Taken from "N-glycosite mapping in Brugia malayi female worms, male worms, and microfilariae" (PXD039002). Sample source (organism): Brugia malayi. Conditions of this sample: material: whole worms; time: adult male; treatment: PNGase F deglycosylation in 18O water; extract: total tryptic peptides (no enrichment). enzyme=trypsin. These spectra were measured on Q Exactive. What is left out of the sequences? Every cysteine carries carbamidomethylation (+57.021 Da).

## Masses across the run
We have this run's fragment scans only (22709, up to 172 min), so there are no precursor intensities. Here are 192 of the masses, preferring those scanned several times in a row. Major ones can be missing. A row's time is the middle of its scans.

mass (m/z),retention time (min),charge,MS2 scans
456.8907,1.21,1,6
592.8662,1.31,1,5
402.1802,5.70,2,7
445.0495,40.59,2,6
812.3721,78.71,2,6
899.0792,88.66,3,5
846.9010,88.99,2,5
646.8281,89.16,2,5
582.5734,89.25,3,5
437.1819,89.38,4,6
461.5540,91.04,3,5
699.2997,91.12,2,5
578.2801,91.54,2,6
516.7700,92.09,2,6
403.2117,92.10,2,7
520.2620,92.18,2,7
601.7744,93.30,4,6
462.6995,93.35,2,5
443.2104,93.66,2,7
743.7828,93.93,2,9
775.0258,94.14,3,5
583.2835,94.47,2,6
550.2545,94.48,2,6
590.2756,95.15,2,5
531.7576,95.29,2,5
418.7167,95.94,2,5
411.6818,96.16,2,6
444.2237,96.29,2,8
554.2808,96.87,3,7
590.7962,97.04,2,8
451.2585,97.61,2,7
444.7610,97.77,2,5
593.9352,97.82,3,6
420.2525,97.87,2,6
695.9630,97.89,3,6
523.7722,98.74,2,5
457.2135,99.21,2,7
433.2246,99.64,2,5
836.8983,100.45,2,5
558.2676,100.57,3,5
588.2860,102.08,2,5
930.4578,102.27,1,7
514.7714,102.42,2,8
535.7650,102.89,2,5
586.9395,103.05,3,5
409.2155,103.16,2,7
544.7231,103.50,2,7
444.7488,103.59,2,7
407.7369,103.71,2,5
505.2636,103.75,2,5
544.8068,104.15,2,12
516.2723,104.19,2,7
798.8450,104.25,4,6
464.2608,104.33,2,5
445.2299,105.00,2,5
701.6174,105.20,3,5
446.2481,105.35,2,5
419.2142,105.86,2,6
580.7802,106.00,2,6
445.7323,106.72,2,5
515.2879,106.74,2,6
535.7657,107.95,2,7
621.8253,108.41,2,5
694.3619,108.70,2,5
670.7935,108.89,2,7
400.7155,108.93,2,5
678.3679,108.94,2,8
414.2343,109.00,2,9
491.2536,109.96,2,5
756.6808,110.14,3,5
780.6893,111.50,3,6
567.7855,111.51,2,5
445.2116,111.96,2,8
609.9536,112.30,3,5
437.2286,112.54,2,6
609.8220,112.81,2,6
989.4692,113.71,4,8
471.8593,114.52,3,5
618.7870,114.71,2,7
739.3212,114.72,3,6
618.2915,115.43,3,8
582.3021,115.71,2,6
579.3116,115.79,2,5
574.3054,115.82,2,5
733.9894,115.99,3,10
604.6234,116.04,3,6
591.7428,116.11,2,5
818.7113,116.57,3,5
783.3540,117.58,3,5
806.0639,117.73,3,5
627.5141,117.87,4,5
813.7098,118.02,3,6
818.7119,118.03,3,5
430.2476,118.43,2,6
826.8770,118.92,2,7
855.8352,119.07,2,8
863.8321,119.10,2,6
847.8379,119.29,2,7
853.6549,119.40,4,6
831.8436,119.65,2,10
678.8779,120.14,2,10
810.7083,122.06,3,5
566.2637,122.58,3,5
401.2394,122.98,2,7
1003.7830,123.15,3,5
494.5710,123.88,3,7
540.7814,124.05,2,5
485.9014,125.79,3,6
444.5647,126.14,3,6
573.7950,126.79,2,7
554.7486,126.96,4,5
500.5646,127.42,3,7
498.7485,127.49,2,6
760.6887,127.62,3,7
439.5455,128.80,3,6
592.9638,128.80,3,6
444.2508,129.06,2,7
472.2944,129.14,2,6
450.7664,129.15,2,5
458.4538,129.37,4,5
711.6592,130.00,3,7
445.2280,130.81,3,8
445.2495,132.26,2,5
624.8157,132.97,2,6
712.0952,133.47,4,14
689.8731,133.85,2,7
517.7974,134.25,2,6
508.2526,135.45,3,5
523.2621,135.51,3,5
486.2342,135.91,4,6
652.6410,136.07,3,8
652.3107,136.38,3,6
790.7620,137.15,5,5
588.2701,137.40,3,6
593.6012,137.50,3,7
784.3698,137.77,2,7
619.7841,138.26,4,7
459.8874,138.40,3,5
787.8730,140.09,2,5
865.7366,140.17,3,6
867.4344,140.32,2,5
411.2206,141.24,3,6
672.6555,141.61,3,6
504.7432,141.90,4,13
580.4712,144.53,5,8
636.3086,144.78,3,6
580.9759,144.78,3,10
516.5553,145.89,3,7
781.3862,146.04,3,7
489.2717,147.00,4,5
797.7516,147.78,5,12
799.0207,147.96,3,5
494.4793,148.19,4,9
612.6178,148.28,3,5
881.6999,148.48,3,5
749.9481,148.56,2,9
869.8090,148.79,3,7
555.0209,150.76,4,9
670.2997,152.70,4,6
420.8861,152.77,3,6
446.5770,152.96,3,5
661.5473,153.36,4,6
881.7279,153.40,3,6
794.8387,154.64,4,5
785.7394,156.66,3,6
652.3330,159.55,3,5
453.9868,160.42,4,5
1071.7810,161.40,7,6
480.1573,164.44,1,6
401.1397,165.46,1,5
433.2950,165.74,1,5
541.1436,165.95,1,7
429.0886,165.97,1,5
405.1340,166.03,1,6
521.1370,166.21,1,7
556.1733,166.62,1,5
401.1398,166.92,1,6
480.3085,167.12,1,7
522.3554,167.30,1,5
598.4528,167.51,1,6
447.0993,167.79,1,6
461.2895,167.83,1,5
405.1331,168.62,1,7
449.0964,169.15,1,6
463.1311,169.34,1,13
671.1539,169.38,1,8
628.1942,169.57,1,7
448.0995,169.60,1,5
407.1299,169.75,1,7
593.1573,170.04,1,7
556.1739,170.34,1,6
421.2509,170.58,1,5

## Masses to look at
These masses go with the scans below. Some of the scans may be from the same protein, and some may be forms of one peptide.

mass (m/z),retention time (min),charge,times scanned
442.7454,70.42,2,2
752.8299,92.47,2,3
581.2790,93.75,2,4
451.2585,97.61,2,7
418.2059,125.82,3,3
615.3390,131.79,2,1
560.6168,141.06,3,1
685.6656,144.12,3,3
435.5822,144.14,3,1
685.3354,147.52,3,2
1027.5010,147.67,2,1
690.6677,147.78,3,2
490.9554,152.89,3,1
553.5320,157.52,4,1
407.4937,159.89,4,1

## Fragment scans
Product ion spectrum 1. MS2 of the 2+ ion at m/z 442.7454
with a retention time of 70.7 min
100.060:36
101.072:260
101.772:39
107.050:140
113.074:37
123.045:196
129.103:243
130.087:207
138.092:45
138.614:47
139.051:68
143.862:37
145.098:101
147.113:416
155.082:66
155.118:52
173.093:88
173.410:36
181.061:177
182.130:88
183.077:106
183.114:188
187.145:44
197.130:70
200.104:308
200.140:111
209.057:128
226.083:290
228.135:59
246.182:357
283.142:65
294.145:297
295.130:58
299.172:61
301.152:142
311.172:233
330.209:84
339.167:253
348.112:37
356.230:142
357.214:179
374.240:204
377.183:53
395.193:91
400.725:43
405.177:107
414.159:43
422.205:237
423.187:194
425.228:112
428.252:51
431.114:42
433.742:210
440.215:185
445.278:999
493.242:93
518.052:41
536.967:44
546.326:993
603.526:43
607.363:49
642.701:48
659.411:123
Candidate: (-17.03)-QNLTAQVK
Chance of being right: 0.99
Protein: BMA-MYO-3 (Bma-myo-3, A0A1P6BIP7)
Fragment matches: 445.28 is y_4; 546.33 is y_5; 147.11 is y_1; 246.18 is y_2; 200.10 is AQ internal; 226.08 is b_2; 101.07 is immonium Q; 339.17 is b_3; 129.10 is y_1-H2O; 422.21 is b_4-H2O; 311.17 is a_3; 433.74 is prec-H2O^2; 130.09 is y_1-NH3; 374.24 is y_3; 423.19 is b_4-NH3; 440.22 is b_4; 357.21 is y_3-NH3; 301.15 is TAQ internal; 356.23 is y_3-H2O; 209.06 is b_2-NH3; 659.41 is y_6; 200.14 is NL-CO internal; 145.10 is TA-CO internal; 493.24 is b_5-H2O; 173.09 is TA internal; 330.21 is y_6^2; 155.08 is TA-H2O internal; 283.14 is TAQ-H2O internal; 299.17 is AQV internal; 228.14 is NL internal; 428.25 is y_4-NH3

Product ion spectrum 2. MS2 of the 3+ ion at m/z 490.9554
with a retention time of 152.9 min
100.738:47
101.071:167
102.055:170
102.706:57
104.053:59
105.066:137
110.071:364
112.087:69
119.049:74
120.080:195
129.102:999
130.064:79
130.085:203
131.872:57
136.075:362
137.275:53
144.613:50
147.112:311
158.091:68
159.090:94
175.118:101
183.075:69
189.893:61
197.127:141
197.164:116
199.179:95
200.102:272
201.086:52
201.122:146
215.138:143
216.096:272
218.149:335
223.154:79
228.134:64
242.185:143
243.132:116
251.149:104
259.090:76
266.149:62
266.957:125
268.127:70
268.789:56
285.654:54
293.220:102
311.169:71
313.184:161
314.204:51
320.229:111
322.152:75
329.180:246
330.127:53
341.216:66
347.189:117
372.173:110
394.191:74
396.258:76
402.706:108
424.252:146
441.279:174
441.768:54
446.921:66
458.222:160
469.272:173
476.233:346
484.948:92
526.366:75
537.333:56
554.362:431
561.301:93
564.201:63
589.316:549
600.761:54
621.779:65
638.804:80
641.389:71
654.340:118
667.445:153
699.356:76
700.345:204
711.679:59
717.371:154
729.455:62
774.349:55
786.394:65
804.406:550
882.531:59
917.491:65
Candidate: LKAQLLSQLEEAK
Chance of being right: 0.99
Protein: BMA-MYO-3 (Bma-myo-3, A0A1P6BIP7)
Fragment matches: 129.10 is y_1-H2O; 804.41 is y_7; 589.32 is y_5; 554.36 is b_5; 476.23 is y_4; 218.15 is y_2; 147.11 is y_1; 200.10 is AQ internal; 216.10 is SQ internal; 329.18 is y_3-H2O; 700.35 is y_6-NH3; 130.09 is y_1-NH3; 441.28 is b_4; 102.06 is immonium E; 101.07 is immonium Q; 313.18 is AQL internal; 458.22 is y_4-H2O; 717.37 is y_6; 667.45 is b_6; 424.25 is b_4-NH3; 201.12 is y_2-NH3; 215.14 is LE-CO internal; 242.19 is b_2; 347.19 is y_3; 243.13 is LE internal; 372.17 is LEE internal; 402.71 is y_7^2; 484.95 is prec-H2O^3; 259.09 is EE internal; 699.36 is y_6-H2O; 526.37 is a_5; 394.19 is y_7-NH3^2; 183.08 is EA-H2O internal; 786.39 is y_7-H2O; 917.49 is y_8; 882.53 is b_8; 537.33 is b_5-NH3; 441.77 is b_8^2; 330.13 is EEA internal; 201.09 is EA internal; 314.20 is LLS internal

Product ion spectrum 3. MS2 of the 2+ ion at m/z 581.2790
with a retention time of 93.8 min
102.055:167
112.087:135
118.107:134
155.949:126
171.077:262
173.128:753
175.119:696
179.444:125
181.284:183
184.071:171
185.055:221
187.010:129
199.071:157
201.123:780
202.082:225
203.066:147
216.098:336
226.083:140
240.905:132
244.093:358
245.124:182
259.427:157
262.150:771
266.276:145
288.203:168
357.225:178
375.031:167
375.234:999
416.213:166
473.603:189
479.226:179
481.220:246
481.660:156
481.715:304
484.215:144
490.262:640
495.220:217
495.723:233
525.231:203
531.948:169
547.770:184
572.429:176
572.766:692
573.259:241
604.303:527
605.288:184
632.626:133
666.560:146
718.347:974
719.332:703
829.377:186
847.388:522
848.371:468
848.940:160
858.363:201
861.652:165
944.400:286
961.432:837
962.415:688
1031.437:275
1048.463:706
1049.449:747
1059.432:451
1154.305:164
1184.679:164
Candidate: LSNENNDLSR
Chance of being right: 0.99
Protein: BMA-MYO-3 (Bma-myo-3, A0A1P6BIP7)
Fragment matches: 375.23 is y_3; 718.35 is y_6; 961.43 is y_8; 201.12 is b_2; 262.15 is y_2; 173.13 is a_2; 1048.46 is y_9; 175.12 is y_1; 572.77 is prec-NH3^2; 490.26 is y_4; 604.30 is y_5; 847.39 is y_7; 244.09 is NE internal; 216.10 is NE-CO internal; 944.40 is y_8-NH3; 1031.44 is y_9-NH3; 481.22 is y_8^2; 202.08 is SN internal; 829.38 is y_7-H2O; 245.12 is y_2-NH3; 357.23 is y_3-H2O; 184.07 is SN-H2O internal; 102.06 is immonium E; 226.08 is NE-H2O internal; 112.09 is immonium R-NH3

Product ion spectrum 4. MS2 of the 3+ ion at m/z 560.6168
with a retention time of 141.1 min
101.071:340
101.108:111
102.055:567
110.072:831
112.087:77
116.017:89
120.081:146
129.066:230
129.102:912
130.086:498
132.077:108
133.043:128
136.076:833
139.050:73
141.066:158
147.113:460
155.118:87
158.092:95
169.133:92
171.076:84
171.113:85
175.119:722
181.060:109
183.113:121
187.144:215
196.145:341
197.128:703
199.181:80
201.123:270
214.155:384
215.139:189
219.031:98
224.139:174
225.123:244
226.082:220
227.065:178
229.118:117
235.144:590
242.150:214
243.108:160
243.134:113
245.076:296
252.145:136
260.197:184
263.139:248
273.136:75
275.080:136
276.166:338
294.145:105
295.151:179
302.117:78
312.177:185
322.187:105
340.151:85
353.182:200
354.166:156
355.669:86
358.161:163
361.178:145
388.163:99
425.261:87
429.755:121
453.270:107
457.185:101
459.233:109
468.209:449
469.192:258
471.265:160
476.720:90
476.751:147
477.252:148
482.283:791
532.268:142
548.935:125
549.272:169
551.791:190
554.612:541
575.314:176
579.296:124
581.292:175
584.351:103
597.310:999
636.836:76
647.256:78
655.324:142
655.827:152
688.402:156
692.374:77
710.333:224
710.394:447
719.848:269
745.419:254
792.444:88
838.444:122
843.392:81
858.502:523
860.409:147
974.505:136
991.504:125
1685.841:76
Candidate: QLEDLENQIN(+0.98)GLHR
Chance of being right: 0.99
Protein: BMA-MYO-3 (Bma-myo-3, A0A1P6BIP7)
Fragment matches: 597.31 is y_5; 110.07 is immonium H; 482.28 is y_4; 175.12 is y_1; 102.06 is immonium E; 554.61 is prec-H2O^3; 468.21 is b_4-H2O; 710.39 is y_6; 214.16 is a_2; 101.07 is a_1; 719.85 is y_12^2; 469.19 is b_4-NH3; 225.12 is b_2-NH3; 710.33 is b_6-H2O; 242.15 is b_2; 353.18 is b_3-H2O; 312.18 is y_2; 295.15 is y_2-NH3; 581.29 is b_5-H2O; 224.14 is b_2-H2O; 358.16 is LED internal; 354.17 is b_3-NH3; 655.83 is y_11^2 13C; 477.25 is y_8^2 13C; 476.75 is y_8^2; 532.27 is y_9-H2O^2; 655.32 is y_11^2; 838.44 is y_7; 158.09 is y_1-NH3; 425.26 is y_3; 340.15 is LED-H2O internal; 112.09 is immonium R-NH3

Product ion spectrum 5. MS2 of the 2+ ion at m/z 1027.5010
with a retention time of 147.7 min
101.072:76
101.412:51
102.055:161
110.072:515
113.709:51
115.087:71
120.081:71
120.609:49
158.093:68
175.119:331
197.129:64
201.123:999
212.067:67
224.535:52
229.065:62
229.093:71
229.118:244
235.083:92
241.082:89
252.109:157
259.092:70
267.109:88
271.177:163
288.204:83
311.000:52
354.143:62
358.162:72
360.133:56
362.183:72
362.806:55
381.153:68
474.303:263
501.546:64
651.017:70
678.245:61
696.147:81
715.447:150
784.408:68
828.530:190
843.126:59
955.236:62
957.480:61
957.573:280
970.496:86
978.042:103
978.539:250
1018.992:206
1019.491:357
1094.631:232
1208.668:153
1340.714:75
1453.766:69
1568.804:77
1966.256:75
Candidate: DLEENNMNHELQISVLR
Chance of being right: 0.99
Protein: BMA-MYO-3 (Bma-myo-3, A0A1P6BIP7)
Fragment matches: 201.12 is a_2; 110.07 is immonium H; 1019.49 is prec-NH3^2 13C; 175.12 is y_1; 957.57 is y_8; 474.30 is y_4; 229.12 is b_2; 1094.63 is y_9; 1018.99 is prec-NH3^2; 828.53 is y_7; 271.18 is y_2-NH3; 102.06 is immonium E; 252.11 is NH internal; 1208.67 is y_10; 715.45 is y_6; 241.08 is EE-H2O internal; 267.11 is HE internal; 288.20 is y_2; 101.07 is immonium Q; 358.16 is b_3; 229.09 is NN internal; 259.09 is EE internal; 1453.77 is y_12; 784.41 is y_13^2; 381.15 is NHE internal; 158.09 is y_1-NH3; 360.13 is NNM internal

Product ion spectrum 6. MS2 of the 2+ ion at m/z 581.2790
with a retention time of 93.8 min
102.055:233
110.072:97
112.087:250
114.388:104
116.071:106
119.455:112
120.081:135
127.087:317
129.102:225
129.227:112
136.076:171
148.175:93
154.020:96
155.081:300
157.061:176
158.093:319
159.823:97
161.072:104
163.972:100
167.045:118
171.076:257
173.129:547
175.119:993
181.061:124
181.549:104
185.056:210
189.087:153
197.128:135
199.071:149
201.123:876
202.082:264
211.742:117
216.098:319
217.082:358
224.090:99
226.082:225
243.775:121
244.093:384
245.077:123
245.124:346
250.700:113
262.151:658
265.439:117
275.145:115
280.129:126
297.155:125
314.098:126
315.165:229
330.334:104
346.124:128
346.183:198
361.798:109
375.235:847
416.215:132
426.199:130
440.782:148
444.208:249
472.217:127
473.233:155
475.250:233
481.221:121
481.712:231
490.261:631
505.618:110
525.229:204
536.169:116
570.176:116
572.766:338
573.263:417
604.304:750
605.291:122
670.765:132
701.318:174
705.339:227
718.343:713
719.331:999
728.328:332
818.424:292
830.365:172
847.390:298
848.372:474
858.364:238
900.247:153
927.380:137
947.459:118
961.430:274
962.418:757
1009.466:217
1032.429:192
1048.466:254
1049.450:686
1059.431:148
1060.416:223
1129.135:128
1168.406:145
The same precursor as scan 3 and at about the same time. The peaks in common include that scan's y_3, y_4, y_5, y_6, y_7, y_8, y_8^2 and y_9.
Candidate: LSNENNDLSR
Chance of being right: 0.99
Protein: BMA-MYO-3 (Bma-myo-3, A0A1P6BIP7)
Fragment matches: 175.12 is y_1; 201.12 is b_2; 375.24 is y_3; 604.30 is y_5; 718.34 is y_6; 262.15 is y_2; 490.26 is y_4; 173.13 is a_2; 573.26 is prec-NH3^2 13C; 245.12 is y_2-NH3; 572.77 is prec-NH3^2; 158.09 is y_1-NH3; 847.39 is y_7; 961.43 is y_8; 1048.47 is y_9; 112.09 is immonium R-NH3; 444.21 is b_4; 102.06 is immonium E; 315.17 is b_3; 701.32 is y_6-NH3; 830.37 is y_7-NH3; 473.23 is y_4-NH3; 416.22 is a_4; 426.20 is b_4-H2O; 472.22 is y_8-H2O^2; 297.16 is b_3-H2O; 481.22 is y_8^2

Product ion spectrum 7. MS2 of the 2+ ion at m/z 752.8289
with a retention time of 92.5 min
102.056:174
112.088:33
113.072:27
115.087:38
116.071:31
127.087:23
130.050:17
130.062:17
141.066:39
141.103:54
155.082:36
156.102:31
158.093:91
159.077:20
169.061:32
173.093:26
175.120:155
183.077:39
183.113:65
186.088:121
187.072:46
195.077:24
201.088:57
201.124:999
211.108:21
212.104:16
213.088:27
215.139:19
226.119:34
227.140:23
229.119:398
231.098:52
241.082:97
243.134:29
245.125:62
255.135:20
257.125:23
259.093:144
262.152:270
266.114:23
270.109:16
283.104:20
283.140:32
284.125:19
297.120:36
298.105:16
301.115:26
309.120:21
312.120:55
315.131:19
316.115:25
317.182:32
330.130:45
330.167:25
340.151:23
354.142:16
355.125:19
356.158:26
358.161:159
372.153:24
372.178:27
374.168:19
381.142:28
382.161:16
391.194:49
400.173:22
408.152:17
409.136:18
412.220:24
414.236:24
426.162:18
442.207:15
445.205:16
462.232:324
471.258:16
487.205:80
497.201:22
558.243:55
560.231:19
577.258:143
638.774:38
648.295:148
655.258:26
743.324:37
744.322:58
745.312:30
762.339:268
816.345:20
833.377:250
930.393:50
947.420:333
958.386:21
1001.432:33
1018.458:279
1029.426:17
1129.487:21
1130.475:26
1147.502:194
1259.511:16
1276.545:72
Candidate: DLEEANANADAESR
Chance of being right: 0.99
Protein: BMA-MYO-3 (Bma-myo-3, A0A1P6BIP7)
Fragment matches: 201.12 is a_2; 229.12 is b_2; 947.42 is y_9; 462.23 is y_4; 1018.46 is y_10; 262.15 is y_2; 762.34 is y_7; 833.38 is y_8; 1147.50 is y_11; 102.06 is immonium E; 358.16 is b_3; 175.12 is y_1; 648.30 is y_6; 259.09 is EE internal; 577.26 is y_5; 186.09 is AN internal; 241.08 is EE-H2O internal; 158.09 is y_1-NH3; 487.21 is b_4; 1276.55 is y_12; 245.13 is y_2-NH3; 744.32 is prec-NH3^2; 201.09 is EA internal; 312.12 is EEA-H2O internal; 558.24 is b_5; 231.10 is EE-CO internal; 930.39 is y_9-NH3; 391.19 is y_3; 187.07 is AD internal; 330.13 is EEA internal; 183.08 is EA-H2O internal; 638.77 is y_12^2; 743.32 is b_7; 297.12 is EAN-H2O internal; 1001.43 is y_10-NH3; 112.09 is immonium R-NH3; 745.31 is y_7-NH3; 243.13 is LE internal; 372.18 is LEE internal; 301.12 is NAD internal; 1130.48 is y_11-NH3; 655.26 is b_6-NH3; 173.09 is EA-CO internal; 316.12 is DAE internal; 330.17 is a_3; 372.15 is ANAD internal; 257.13 is ANA internal; 340.15 is b_3-H2O; 1129.49 is y_11-H2O; 211.11 is b_2-H2O; 159.08 is AD-CO internal; 816.35 is y_8-NH3; 315.13 is EAN internal; 560.23 is y_5-NH3; 374.17 is y_3-NH3; 215.14 is LE-CO internal; 298.11 is DAE-H2O internal; 1259.51 is y_12-NH3; 445.21 is y_4-NH3

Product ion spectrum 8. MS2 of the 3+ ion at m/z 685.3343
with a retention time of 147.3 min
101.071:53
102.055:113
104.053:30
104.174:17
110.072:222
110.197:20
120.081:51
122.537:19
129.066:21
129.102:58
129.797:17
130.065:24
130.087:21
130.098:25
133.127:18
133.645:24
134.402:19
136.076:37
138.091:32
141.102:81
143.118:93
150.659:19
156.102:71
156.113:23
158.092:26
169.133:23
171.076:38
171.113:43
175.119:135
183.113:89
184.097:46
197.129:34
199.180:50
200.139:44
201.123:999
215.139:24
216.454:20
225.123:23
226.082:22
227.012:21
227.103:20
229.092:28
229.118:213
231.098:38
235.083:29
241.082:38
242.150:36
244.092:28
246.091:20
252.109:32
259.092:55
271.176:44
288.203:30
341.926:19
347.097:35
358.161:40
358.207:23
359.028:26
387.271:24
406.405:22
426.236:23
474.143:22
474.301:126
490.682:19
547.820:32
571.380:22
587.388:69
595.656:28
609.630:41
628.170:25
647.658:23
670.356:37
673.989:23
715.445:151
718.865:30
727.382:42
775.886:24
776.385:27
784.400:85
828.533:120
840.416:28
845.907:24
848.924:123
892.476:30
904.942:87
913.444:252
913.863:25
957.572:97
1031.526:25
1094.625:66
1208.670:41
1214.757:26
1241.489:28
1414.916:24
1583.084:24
The same neutral mass as scan 5, in a different charge state and at about the same time. Shared peaks include scan 5's y_2, y_4, y_6, y_7, y_8, y_9, y_10 and y_13^2.
Candidate: DLEENNMNHELQISVLR
Chance of being right: 0.99
Protein: BMA-MYO-3 (Bma-myo-3, A0A1P6BIP7)
Fragment matches: 201.12 is a_2; 913.44 is y_15^2; 110.07 is immonium H; 229.12 is b_2; 715.45 is y_6; 175.12 is y_1; 474.30 is y_4; 848.92 is y_14^2; 828.53 is y_7; 102.06 is immonium E; 957.57 is y_8; 784.40 is y_13^2; 587.39 is y_5; 1094.63 is y_9; 259.09 is EE internal; 101.07 is immonium Q; 271.18 is y_2-NH3; 727.38 is y_12^2; 1208.67 is y_10; 358.16 is b_3; 231.10 is EE-CO internal; 241.08 is EE-H2O internal; 670.36 is y_11^2; 242.15 is LQ internal; 252.11 is NH internal; 547.82 is y_9^2; 288.20 is y_2; 104.05 is immonium M; 718.87 is y_12-NH3^2; 840.42 is y_14-NH3^2; 229.09 is NN internal; 244.09 is EN internal; 776.39 is y_13-NH3^2 13C; 158.09 is y_1-NH3; 775.89 is y_13-NH3^2; 387.27 is y_3; 226.08 is EN-H2O internal; 246.09 is NM internal

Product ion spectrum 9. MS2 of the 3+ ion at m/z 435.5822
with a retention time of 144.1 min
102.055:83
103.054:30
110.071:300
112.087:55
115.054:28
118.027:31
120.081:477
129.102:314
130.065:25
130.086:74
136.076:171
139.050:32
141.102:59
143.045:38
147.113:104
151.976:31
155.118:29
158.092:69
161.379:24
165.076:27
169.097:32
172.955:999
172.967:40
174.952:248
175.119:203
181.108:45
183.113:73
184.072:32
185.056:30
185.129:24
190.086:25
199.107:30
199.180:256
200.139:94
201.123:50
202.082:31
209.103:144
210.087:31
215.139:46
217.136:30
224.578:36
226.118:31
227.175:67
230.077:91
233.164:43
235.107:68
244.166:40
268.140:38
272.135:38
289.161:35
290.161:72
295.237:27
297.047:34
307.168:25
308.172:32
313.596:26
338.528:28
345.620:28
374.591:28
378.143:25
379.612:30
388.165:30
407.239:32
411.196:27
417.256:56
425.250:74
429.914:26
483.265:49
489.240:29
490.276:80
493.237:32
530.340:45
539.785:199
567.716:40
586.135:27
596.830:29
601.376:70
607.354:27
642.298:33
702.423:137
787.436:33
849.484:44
Candidate: LINDFTALKNR
Chance of being right: 0.99
Protein: BMA-MYO-3 (Bma-myo-3, A0A1P6BIP7)
Fragment matches: 120.08 is immonium F; 199.18 is a_2; 175.12 is y_1; 539.79 is y_9^2; 702.42 is y_6; 425.25 is y_7^2; 601.38 is y_5; 158.09 is y_1-NH3; 227.18 is b_2; 417.26 is y_3; 112.09 is immonium R-NH3; 530.34 is y_4; 272.14 is y_2-NH3; 289.16 is y_2

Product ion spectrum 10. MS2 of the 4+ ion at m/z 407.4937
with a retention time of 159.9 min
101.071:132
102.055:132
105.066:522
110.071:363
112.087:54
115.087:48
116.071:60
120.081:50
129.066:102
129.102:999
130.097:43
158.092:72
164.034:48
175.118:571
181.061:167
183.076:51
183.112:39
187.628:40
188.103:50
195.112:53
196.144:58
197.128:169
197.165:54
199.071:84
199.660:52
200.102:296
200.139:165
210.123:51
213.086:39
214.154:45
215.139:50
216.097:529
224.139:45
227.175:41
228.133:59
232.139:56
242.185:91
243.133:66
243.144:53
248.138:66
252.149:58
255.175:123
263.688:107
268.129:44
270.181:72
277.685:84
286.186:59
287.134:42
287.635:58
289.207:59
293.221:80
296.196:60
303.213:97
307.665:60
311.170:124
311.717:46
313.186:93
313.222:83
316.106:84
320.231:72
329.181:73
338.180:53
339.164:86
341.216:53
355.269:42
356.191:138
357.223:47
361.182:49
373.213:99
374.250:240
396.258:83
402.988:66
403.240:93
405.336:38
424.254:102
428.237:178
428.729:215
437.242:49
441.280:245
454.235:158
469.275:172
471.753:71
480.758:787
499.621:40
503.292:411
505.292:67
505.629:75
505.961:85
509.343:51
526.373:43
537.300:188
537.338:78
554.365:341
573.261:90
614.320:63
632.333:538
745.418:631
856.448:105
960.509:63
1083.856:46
Compared with scan 2, the neutral mass is about 156.10 Da heavier. Shared peaks include that scan's b_2, b_4 and b_5. Shifted by that mass: that scan's y_1 to 303.21 (y_2 here), y_2 to 374.25 (y_3 here), y_3 to 503.29 (y_4 here), y_4 to 632.33 (y_5 here), y_5 to 745.42 (y_6 here).
Candidate: LKAQLLSQLEEAKR
Chance of being right: 0.99
Protein: BMA-MYO-3 (Bma-myo-3, A0A1P6BIP7)
Fragment matches: 480.76 is y_8^2; 745.42 is y_6; 175.12 is y_1; 632.33 is y_5; 216.10 is SQ internal; 503.29 is y_4; 554.37 is b_5; 200.10 is AQ internal; 441.28 is b_4; 374.25 is y_3; 428.73 is y_7-NH3^2; 537.30 is y_9^2; 428.24 is y_7-H2O^2; 200.14 is KA internal; 102.06 is immonium E; 101.07 is immonium Q; 311.17 is LSQ-H2O internal; 856.45 is y_7-NH3; 424.25 is b_4-NH3; 373.21 is y_6^2; 303.21 is y_2; 403.24 is prec-NH3^4; 313.19 is AQL internal; 242.19 is b_2; 505.96 is y_13^3 13C2; 277.69 is b_5^2; 313.22 is b_3; 537.34 is b_5-NH3; 505.63 is y_13^3 13C; 329.18 is LSQ internal; 158.09 is y_1-NH3; 471.75 is y_8-H2O^2; 505.29 is y_13^3; 243.13 is LE internal; 402.99 is prec-H2O^4; 614.32 is y_5-H2O; 960.51 is y_8; 296.20 is b_3-NH3; 307.67 is y_5-H2O^2; 286.19 is y_2-NH3; 252.15 is y_4^2; 112.09 is immonium R-NH3; 243.14 is y_4-H2O^2; 188.10 is SQ-CO internal; 215.14 is LE-CO internal; 437.24 is y_7^2; 357.22 is y_3-NH3; 526.37 is a_5; 227.18 is LL internal; 187.63 is y_3^2

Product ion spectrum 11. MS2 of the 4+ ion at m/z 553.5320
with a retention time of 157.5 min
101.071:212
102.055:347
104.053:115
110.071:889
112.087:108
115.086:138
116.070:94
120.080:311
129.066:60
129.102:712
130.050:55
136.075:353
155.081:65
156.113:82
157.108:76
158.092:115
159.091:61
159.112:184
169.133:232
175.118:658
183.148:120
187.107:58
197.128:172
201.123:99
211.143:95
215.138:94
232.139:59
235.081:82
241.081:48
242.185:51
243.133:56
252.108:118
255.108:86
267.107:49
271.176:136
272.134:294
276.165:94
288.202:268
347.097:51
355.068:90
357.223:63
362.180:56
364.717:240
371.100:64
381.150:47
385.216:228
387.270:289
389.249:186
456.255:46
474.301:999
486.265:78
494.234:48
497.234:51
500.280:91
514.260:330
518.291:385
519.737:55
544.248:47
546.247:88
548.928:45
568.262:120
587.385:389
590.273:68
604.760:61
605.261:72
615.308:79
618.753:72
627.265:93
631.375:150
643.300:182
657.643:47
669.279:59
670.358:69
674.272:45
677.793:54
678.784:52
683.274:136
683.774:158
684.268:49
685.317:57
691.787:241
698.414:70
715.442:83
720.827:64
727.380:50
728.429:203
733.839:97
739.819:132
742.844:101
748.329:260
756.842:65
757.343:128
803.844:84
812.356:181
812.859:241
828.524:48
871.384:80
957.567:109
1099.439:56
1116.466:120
Candidate: RDLEENNMNHELQISVLR with an M+1 precursor
Chance of being right: 0.99
Protein: BMA-MYO-3 (Bma-myo-3, A0A1P6BIP7)
Fragment matches: 474.30 is y_4; 110.07 is immonium H; 175.12 is y_1; 587.39 is y_5; 102.06 is immonium E; 514.26 is b_4; 272.13 is b_2; 387.27 is y_3; 288.20 is y_2; 748.33 is b_12^2; 691.79 is b_11^2; 812.86 is b_13^2 13C; 385.22 is b_3; 101.07 is immonium Q; 159.11 is SV-CO internal; 643.30 is b_5; 812.36 is b_13^2; 683.77 is b_11-NH3^2 13C; 683.27 is b_11-NH3^2; 271.18 is y_2-NH3; 739.82 is b_12-NH3^2; 757.34 is b_6; 1116.47 is b_9; 252.11 is NH internal; 104.05 is immonium M; 158.09 is y_1-NH3; 957.57 is y_8; 112.09 is immonium R-NH3; 201.12 is IS internal; 215.14 is LE-CO internal; 627.27 is b_10^2; 255.11 is b_2-NH3; 803.84 is b_13-NH3^2; 715.44 is y_6; 871.38 is b_7; 615.31 is a_5; 486.27 is a_4; 157.11 is y_1-H2O; 618.75 is b_10-NH3^2; 698.41 is y_6-NH3; 670.36 is y_11^2; 357.22 is a_3; 187.11 is SV internal; 1099.44 is b_9-NH3; 243.13 is LE internal; 497.23 is b_4-NH3; 727.38 is y_12^2; 267.11 is HE internal; 494.23 is NHEL internal; 828.52 is y_7; 381.15 is NHE internal

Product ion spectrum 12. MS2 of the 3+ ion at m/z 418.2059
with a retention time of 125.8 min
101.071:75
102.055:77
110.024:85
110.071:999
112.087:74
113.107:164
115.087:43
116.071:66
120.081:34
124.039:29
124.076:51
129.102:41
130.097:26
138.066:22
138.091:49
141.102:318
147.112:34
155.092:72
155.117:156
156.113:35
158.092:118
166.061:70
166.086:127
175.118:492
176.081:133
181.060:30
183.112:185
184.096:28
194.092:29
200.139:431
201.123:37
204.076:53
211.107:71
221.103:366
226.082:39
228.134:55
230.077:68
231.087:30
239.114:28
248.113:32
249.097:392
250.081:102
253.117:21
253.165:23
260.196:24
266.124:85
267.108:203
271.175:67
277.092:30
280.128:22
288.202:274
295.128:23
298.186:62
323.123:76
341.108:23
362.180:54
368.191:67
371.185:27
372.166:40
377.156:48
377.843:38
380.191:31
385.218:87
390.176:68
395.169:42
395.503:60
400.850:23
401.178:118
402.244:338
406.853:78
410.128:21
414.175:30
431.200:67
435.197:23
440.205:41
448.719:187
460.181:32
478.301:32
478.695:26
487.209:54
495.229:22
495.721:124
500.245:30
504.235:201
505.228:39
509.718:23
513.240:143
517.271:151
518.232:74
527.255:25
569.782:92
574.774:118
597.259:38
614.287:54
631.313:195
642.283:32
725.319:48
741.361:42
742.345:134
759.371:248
Candidate: NLEHQNDNLR
Chance of being right: 0.99
Protein: BMA-MYO-3 (Bma-myo-3, A0A1P6BIP7)
Fragment matches: 110.07 is immonium H; 175.12 is y_1; 200.14 is a_2; 249.10 is EH-H2O internal; 402.24 is y_3; 288.20 is y_2; 759.37 is y_6; 267.11 is EH internal; 504.24 is y_8-H2O^2; 631.31 is y_5; 448.72 is y_7^2; 517.27 is y_4; 513.24 is y_8^2; 742.35 is y_6-NH3; 158.09 is y_1-NH3; 569.78 is y_9^2; 385.22 is y_3-NH3; 266.12 is HQ internal; 102.06 is immonium E; 101.07 is immonium Q; 112.09 is immonium R-NH3; 211.11 is b_2-NH3; 230.08 is ND internal; 271.18 is y_2-NH3; 228.13 is b_2; 614.29 is y_5-NH3; 377.16 is EHQ-H2O internal; 395.17 is EHQ internal; 741.36 is y_6-H2O; 440.21 is y_7-NH3^2; 380.19 is y_6^2; 500.25 is y_4-NH3; 239.11 is EH-CO internal; 371.19 is y_6-H2O^2

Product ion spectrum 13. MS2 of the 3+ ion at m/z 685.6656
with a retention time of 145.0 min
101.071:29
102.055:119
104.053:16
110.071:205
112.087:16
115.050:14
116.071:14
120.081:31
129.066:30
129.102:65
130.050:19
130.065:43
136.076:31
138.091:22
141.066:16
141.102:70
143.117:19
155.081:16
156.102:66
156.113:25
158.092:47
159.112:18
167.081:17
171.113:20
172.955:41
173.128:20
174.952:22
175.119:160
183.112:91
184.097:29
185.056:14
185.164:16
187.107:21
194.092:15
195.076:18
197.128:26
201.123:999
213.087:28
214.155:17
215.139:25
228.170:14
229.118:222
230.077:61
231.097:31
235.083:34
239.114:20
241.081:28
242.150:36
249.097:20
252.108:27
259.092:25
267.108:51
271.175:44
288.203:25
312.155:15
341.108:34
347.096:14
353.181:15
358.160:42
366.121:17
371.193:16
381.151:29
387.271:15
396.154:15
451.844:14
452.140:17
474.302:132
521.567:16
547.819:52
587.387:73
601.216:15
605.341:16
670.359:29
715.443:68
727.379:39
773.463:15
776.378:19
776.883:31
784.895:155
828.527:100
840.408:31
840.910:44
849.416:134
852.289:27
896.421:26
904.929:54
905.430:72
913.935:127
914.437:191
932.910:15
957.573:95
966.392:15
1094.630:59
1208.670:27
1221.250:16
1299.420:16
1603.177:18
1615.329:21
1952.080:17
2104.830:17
Compared with scan 5, the neutral mass is about 0.99 Da heavier. The peaks in common include scan 5's y_1, y_2, y_4, y_6, y_7, y_8, y_9 and y_10. Moved by the same mass, divided by the ion's charge: that scan's y_13^2 to 784.90.
Candidate: DLEEN(+0.98)NMNHELQISVLR
Chance of being right: 0.90
Not ruled out: DLEENN(+0.98)MNHELQISVLR, probability 0.10
The fragments leave the site open.
Protein: BMA-MYO-3 (Bma-myo-3, A0A1P6BIP7)
Fragment matches for the first candidate: 201.12 is a_2; 229.12 is b_2; 110.07 is immonium H; 914.44 is y_15^2 13C; 175.12 is y_1; 784.90 is y_13^2; 849.42 is y_14^2; 474.30 is y_4; 913.94 is y_15^2; 102.06 is immonium E; 828.53 is y_7; 957.57 is y_8; 587.39 is y_5; 905.43 is y_15-NH3^2; 715.44 is y_6; 230.08 is N(+0.98)N internal; 1094.63 is y_9; 904.93 is y_15-H2O^2; 547.82 is y_9^2; 267.11 is HE internal; 158.09 is y_1-NH3; 840.91 is y_14-NH3^2; 271.18 is y_2-NH3; 358.16 is b_3; 727.38 is y_12^2; 242.15 is LQ internal; 776.88 is y_13-NH3^2 13C; 231.10 is EE-CO internal; 840.41 is y_14-H2O^2; 101.07 is immonium Q; 381.15 is NHE internal; 670.36 is y_11^2; 241.08 is EE-H2O internal; 252.11 is NH internal; 1208.67 is y_10; 288.20 is y_2; 259.09 is EE internal; 187.11 is SV internal; 239.11 is HE-CO internal; 249.10 is HE-H2O internal; 776.38 is y_13-NH3^2; 159.11 is SV-CO internal; 214.16 is LQ-CO internal; 112.09 is immonium R-NH3; 371.19 is ELQ internal; 104.05 is immonium M; 353.18 is ELQ-H2O internal; 387.27 is y_3

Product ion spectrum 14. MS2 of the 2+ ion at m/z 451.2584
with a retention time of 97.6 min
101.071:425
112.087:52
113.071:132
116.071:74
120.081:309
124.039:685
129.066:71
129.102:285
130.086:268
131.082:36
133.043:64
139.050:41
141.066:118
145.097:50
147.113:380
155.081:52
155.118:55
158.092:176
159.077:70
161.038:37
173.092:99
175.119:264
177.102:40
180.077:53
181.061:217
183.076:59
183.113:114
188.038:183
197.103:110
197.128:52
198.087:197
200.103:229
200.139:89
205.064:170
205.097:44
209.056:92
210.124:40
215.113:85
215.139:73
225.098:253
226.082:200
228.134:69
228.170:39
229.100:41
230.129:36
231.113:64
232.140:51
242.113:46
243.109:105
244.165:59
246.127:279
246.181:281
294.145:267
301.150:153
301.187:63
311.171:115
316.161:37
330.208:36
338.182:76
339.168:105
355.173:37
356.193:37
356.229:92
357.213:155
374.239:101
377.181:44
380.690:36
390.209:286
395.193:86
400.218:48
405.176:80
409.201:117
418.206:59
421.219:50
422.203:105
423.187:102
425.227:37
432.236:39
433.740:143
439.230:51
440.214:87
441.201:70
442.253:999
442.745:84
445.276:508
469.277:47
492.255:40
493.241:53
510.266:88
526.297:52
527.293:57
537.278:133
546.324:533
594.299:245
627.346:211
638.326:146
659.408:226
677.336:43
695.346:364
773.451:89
Compared with scan 1, the neutral mass is about 17.03 Da heavier. Shared peaks include that scan's y_1, y_2, y_3, y_4, y_5, y_6 and y_6^2. Moved by the same mass: scan 1's b_2 to 243.11, b_3 to 356.19.
Candidate: QNLTAQVK
Chance of being right: 0.99
Protein: BMA-MYO-3 (Bma-myo-3, A0A1P6BIP7)
Fragment matches: 442.25 is prec-H2O^2; 546.32 is y_5; 445.28 is y_4; 101.07 is a_1; 147.11 is y_1; 129.10 is y_1-H2O; 246.18 is y_2; 130.09 is y_1-NH3; 225.10 is b_2-H2O; 659.41 is y_6; 226.08 is b_2-NH3; 357.21 is y_3-NH3; 301.15 is TAQ internal; 638.33 is b_6-H2O; 243.11 is b_2; 339.17 is b_3-NH3; 374.24 is y_3; 356.23 is y_3-H2O; 773.45 is y_7; 510.27 is b_5-H2O; 440.21 is b_4-NH3; 215.11 is a_2; 442.75 is prec-NH3^2; 338.18 is b_3-H2O; 439.23 is b_4-H2O; 400.22 is NLTA internal; 228.17 is y_2-H2O; 356.19 is b_3; 330.21 is y_6^2
Probably mixed in: GM(+15.99)TGFGTGR, charge 2, m/z 450.21; its peaks: 175.12 is y_1; 205.06 is b_2; 232.14 is y_2; 390.21 is y_4; 537.28 is y_5; 594.30 is y_6; 695.35 is y_7

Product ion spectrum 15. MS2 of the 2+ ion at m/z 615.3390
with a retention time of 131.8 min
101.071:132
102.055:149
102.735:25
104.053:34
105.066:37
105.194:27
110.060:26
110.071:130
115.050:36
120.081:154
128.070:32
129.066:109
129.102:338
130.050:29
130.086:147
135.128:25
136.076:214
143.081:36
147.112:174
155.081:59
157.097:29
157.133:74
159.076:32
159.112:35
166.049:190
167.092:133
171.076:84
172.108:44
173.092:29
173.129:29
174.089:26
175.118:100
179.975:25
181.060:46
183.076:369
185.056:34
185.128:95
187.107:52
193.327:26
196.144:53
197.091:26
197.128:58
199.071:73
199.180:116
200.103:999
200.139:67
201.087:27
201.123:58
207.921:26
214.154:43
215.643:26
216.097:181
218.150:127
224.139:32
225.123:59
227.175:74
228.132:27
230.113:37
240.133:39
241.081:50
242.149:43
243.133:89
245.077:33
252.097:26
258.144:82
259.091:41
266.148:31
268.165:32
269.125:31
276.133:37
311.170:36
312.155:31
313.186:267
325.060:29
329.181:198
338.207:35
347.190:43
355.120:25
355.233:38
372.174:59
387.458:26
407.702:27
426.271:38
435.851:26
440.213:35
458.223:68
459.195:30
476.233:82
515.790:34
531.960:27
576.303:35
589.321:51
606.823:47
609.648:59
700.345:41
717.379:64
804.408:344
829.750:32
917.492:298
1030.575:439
Against scan 2, the neutral mass is about 241.18 Da lighter. Recurring here: that scan's y_1, y_2, y_3, y_4, y_5, y_6, y_7 and y_8. Moved by the same mass: that scan's b_4 to 200.10 (b_2 here), b_5 to 313.19 (b_3 here), b_6 to 426.27 (b_4 here).
Candidate: AQLLSQLEEAK
Chance of being right: 0.99
Protein: BMA-MYO-3 (Bma-myo-3, A0A1P6BIP7)
Fragment matches: 200.10 is b_2; 1030.58 is y_9; 183.08 is b_2-NH3; 804.41 is y_7; 129.10 is y_1-H2O; 917.49 is y_8; 313.19 is b_3; 329.18 is y_3-H2O; 216.10 is SQ internal; 147.11 is y_1; 102.06 is immonium E; 130.09 is y_1-NH3; 101.07 is immonium Q; 218.15 is y_2; 199.18 is LL-CO internal; 243.13 is LE internal; 476.23 is y_4; 227.18 is LL internal; 458.22 is y_4-H2O; 200.14 is y_2-H2O; 717.38 is y_6; 225.12 is LE-H2O internal; 372.17 is LEE internal; 201.12 is y_2-NH3; 589.32 is y_5; 241.08 is EE-H2O internal; 606.82 is prec-NH3^2; 172.11 is a_2; 242.15 is QL internal; 214.15 is QL-CO internal; 347.19 is y_3; 259.09 is EE internal; 700.35 is y_6-NH3; 426.27 is b_4; 355.23 is QLL internal; 515.79 is y_9^2; 173.09 is EA-CO internal; 201.09 is EA internal

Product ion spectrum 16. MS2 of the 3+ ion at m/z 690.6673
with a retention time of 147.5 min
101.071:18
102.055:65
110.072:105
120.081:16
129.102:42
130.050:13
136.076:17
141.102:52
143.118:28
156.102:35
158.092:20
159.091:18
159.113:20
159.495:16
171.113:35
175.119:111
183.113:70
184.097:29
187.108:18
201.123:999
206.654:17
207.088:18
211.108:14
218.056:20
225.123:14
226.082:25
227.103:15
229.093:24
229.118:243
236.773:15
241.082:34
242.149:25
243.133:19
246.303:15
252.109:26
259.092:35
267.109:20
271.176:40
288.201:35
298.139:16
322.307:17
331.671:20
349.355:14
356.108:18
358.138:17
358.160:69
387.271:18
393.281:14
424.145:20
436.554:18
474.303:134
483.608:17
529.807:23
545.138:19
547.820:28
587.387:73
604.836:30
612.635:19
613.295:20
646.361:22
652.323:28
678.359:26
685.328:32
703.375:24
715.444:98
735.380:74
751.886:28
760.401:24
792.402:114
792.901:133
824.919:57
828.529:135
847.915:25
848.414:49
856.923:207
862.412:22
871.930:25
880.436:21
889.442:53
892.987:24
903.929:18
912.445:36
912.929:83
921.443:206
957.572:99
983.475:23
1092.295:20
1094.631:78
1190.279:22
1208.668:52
Compared with scan 5, this peptide measures about 15.99 Da heavier. Shared peaks include scan 5's y_1, y_2, y_4, y_6, y_7, y_8, y_9 and y_10. Moved by the same mass, divided by the ion's charge: that scan's y_13^2 to 792.40.
Candidate: DLEENNM(+15.99)NHELQISVLR
Chance of being right: 0.99
Protein: BMA-MYO-3 (Bma-myo-3, A0A1P6BIP7)
Fragment matches: 201.12 is a_2; 229.12 is b_2; 856.92 is y_14^2; 921.44 is y_15^2; 828.53 is y_7; 474.30 is y_4; 792.90 is y_13^2 13C; 792.40 is y_13^2; 175.12 is y_1; 110.07 is immonium H; 957.57 is y_8; 715.44 is y_6; 912.93 is y_15-NH3^2; 1094.63 is y_9; 735.38 is y_12^2; 587.39 is y_5; 358.16 is b_3; 102.06 is immonium E; 824.92 is y_14-CH4SO^2; 889.44 is y_15-CH4SO^2; 1208.67 is y_10; 848.41 is y_14-NH3^2; 271.18 is y_2-NH3; 912.45 is y_15-H2O^2; 259.09 is EE internal; 288.20 is y_2; 241.08 is EE-H2O internal; 604.84 is y_10^2; 652.32 is y_16^3; 547.82 is y_9^2; 252.11 is NH internal; 678.36 is y_11^2; 242.15 is LQ internal; 847.92 is y_14-H2O^2; 703.38 is y_12-CH4SO^2; 229.09 is NN internal; 760.40 is y_13-CH4SO^2; 646.36 is y_11-CH4SO^2; 267.11 is HE internal; 158.09 is y_1-NH3; 159.11 is SV-CO internal; 243.13 is LE internal; 101.07 is immonium Q; 387.27 is y_3; 187.11 is SV internal; 358.14 is ENN internal; 225.12 is LE-H2O internal; 211.11 is b_2-H2O

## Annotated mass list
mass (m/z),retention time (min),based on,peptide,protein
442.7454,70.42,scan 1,(-17.03)-QNLTAQVK,Bma-myo-3
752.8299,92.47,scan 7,DLEEANANADAESR,Bma-myo-3
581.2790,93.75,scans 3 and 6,LSNENNDLSR,Bma-myo-3
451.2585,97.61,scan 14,QNLTAQVK,Bma-myo-3
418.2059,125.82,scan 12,NLEHQNDNLR,Bma-myo-3
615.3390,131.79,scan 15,AQLLSQLEEAK,Bma-myo-3
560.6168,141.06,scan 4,QLEDLENQIN(+0.98)GLHR,Bma-myo-3
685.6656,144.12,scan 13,DLEEN(+0.98)NMNHELQISVLR (site uncertain),Bma-myo-3
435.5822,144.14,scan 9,LINDFTALKNR,Bma-myo-3
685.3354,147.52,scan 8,DLEENNMNHELQISVLR,Bma-myo-3
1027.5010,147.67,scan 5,DLEENNMNHELQISVLR,Bma-myo-3
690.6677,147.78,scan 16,DLEENNM(+15.99)NHELQISVLR,Bma-myo-3
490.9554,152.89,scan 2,LKAQLLSQLEEAK,Bma-myo-3
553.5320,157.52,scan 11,RDLEENNMNHELQISVLR with an M+1 precursor,Bma-myo-3
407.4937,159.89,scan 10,LKAQLLSQLEEAKR,Bma-myo-3

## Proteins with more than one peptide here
- Scans 1, 2, 3, 4, 5, 6, 7, 8, 9, 10, 11, 12, 13, 14, 15 and 16: 11 peptides of BMA-MYO-3 (Bma-myo-3, A0A1P6BIP7). These scans cover residues 1190-1207, 1241-1254, 1283-1331 and 1341-1358 of its 1965 residues.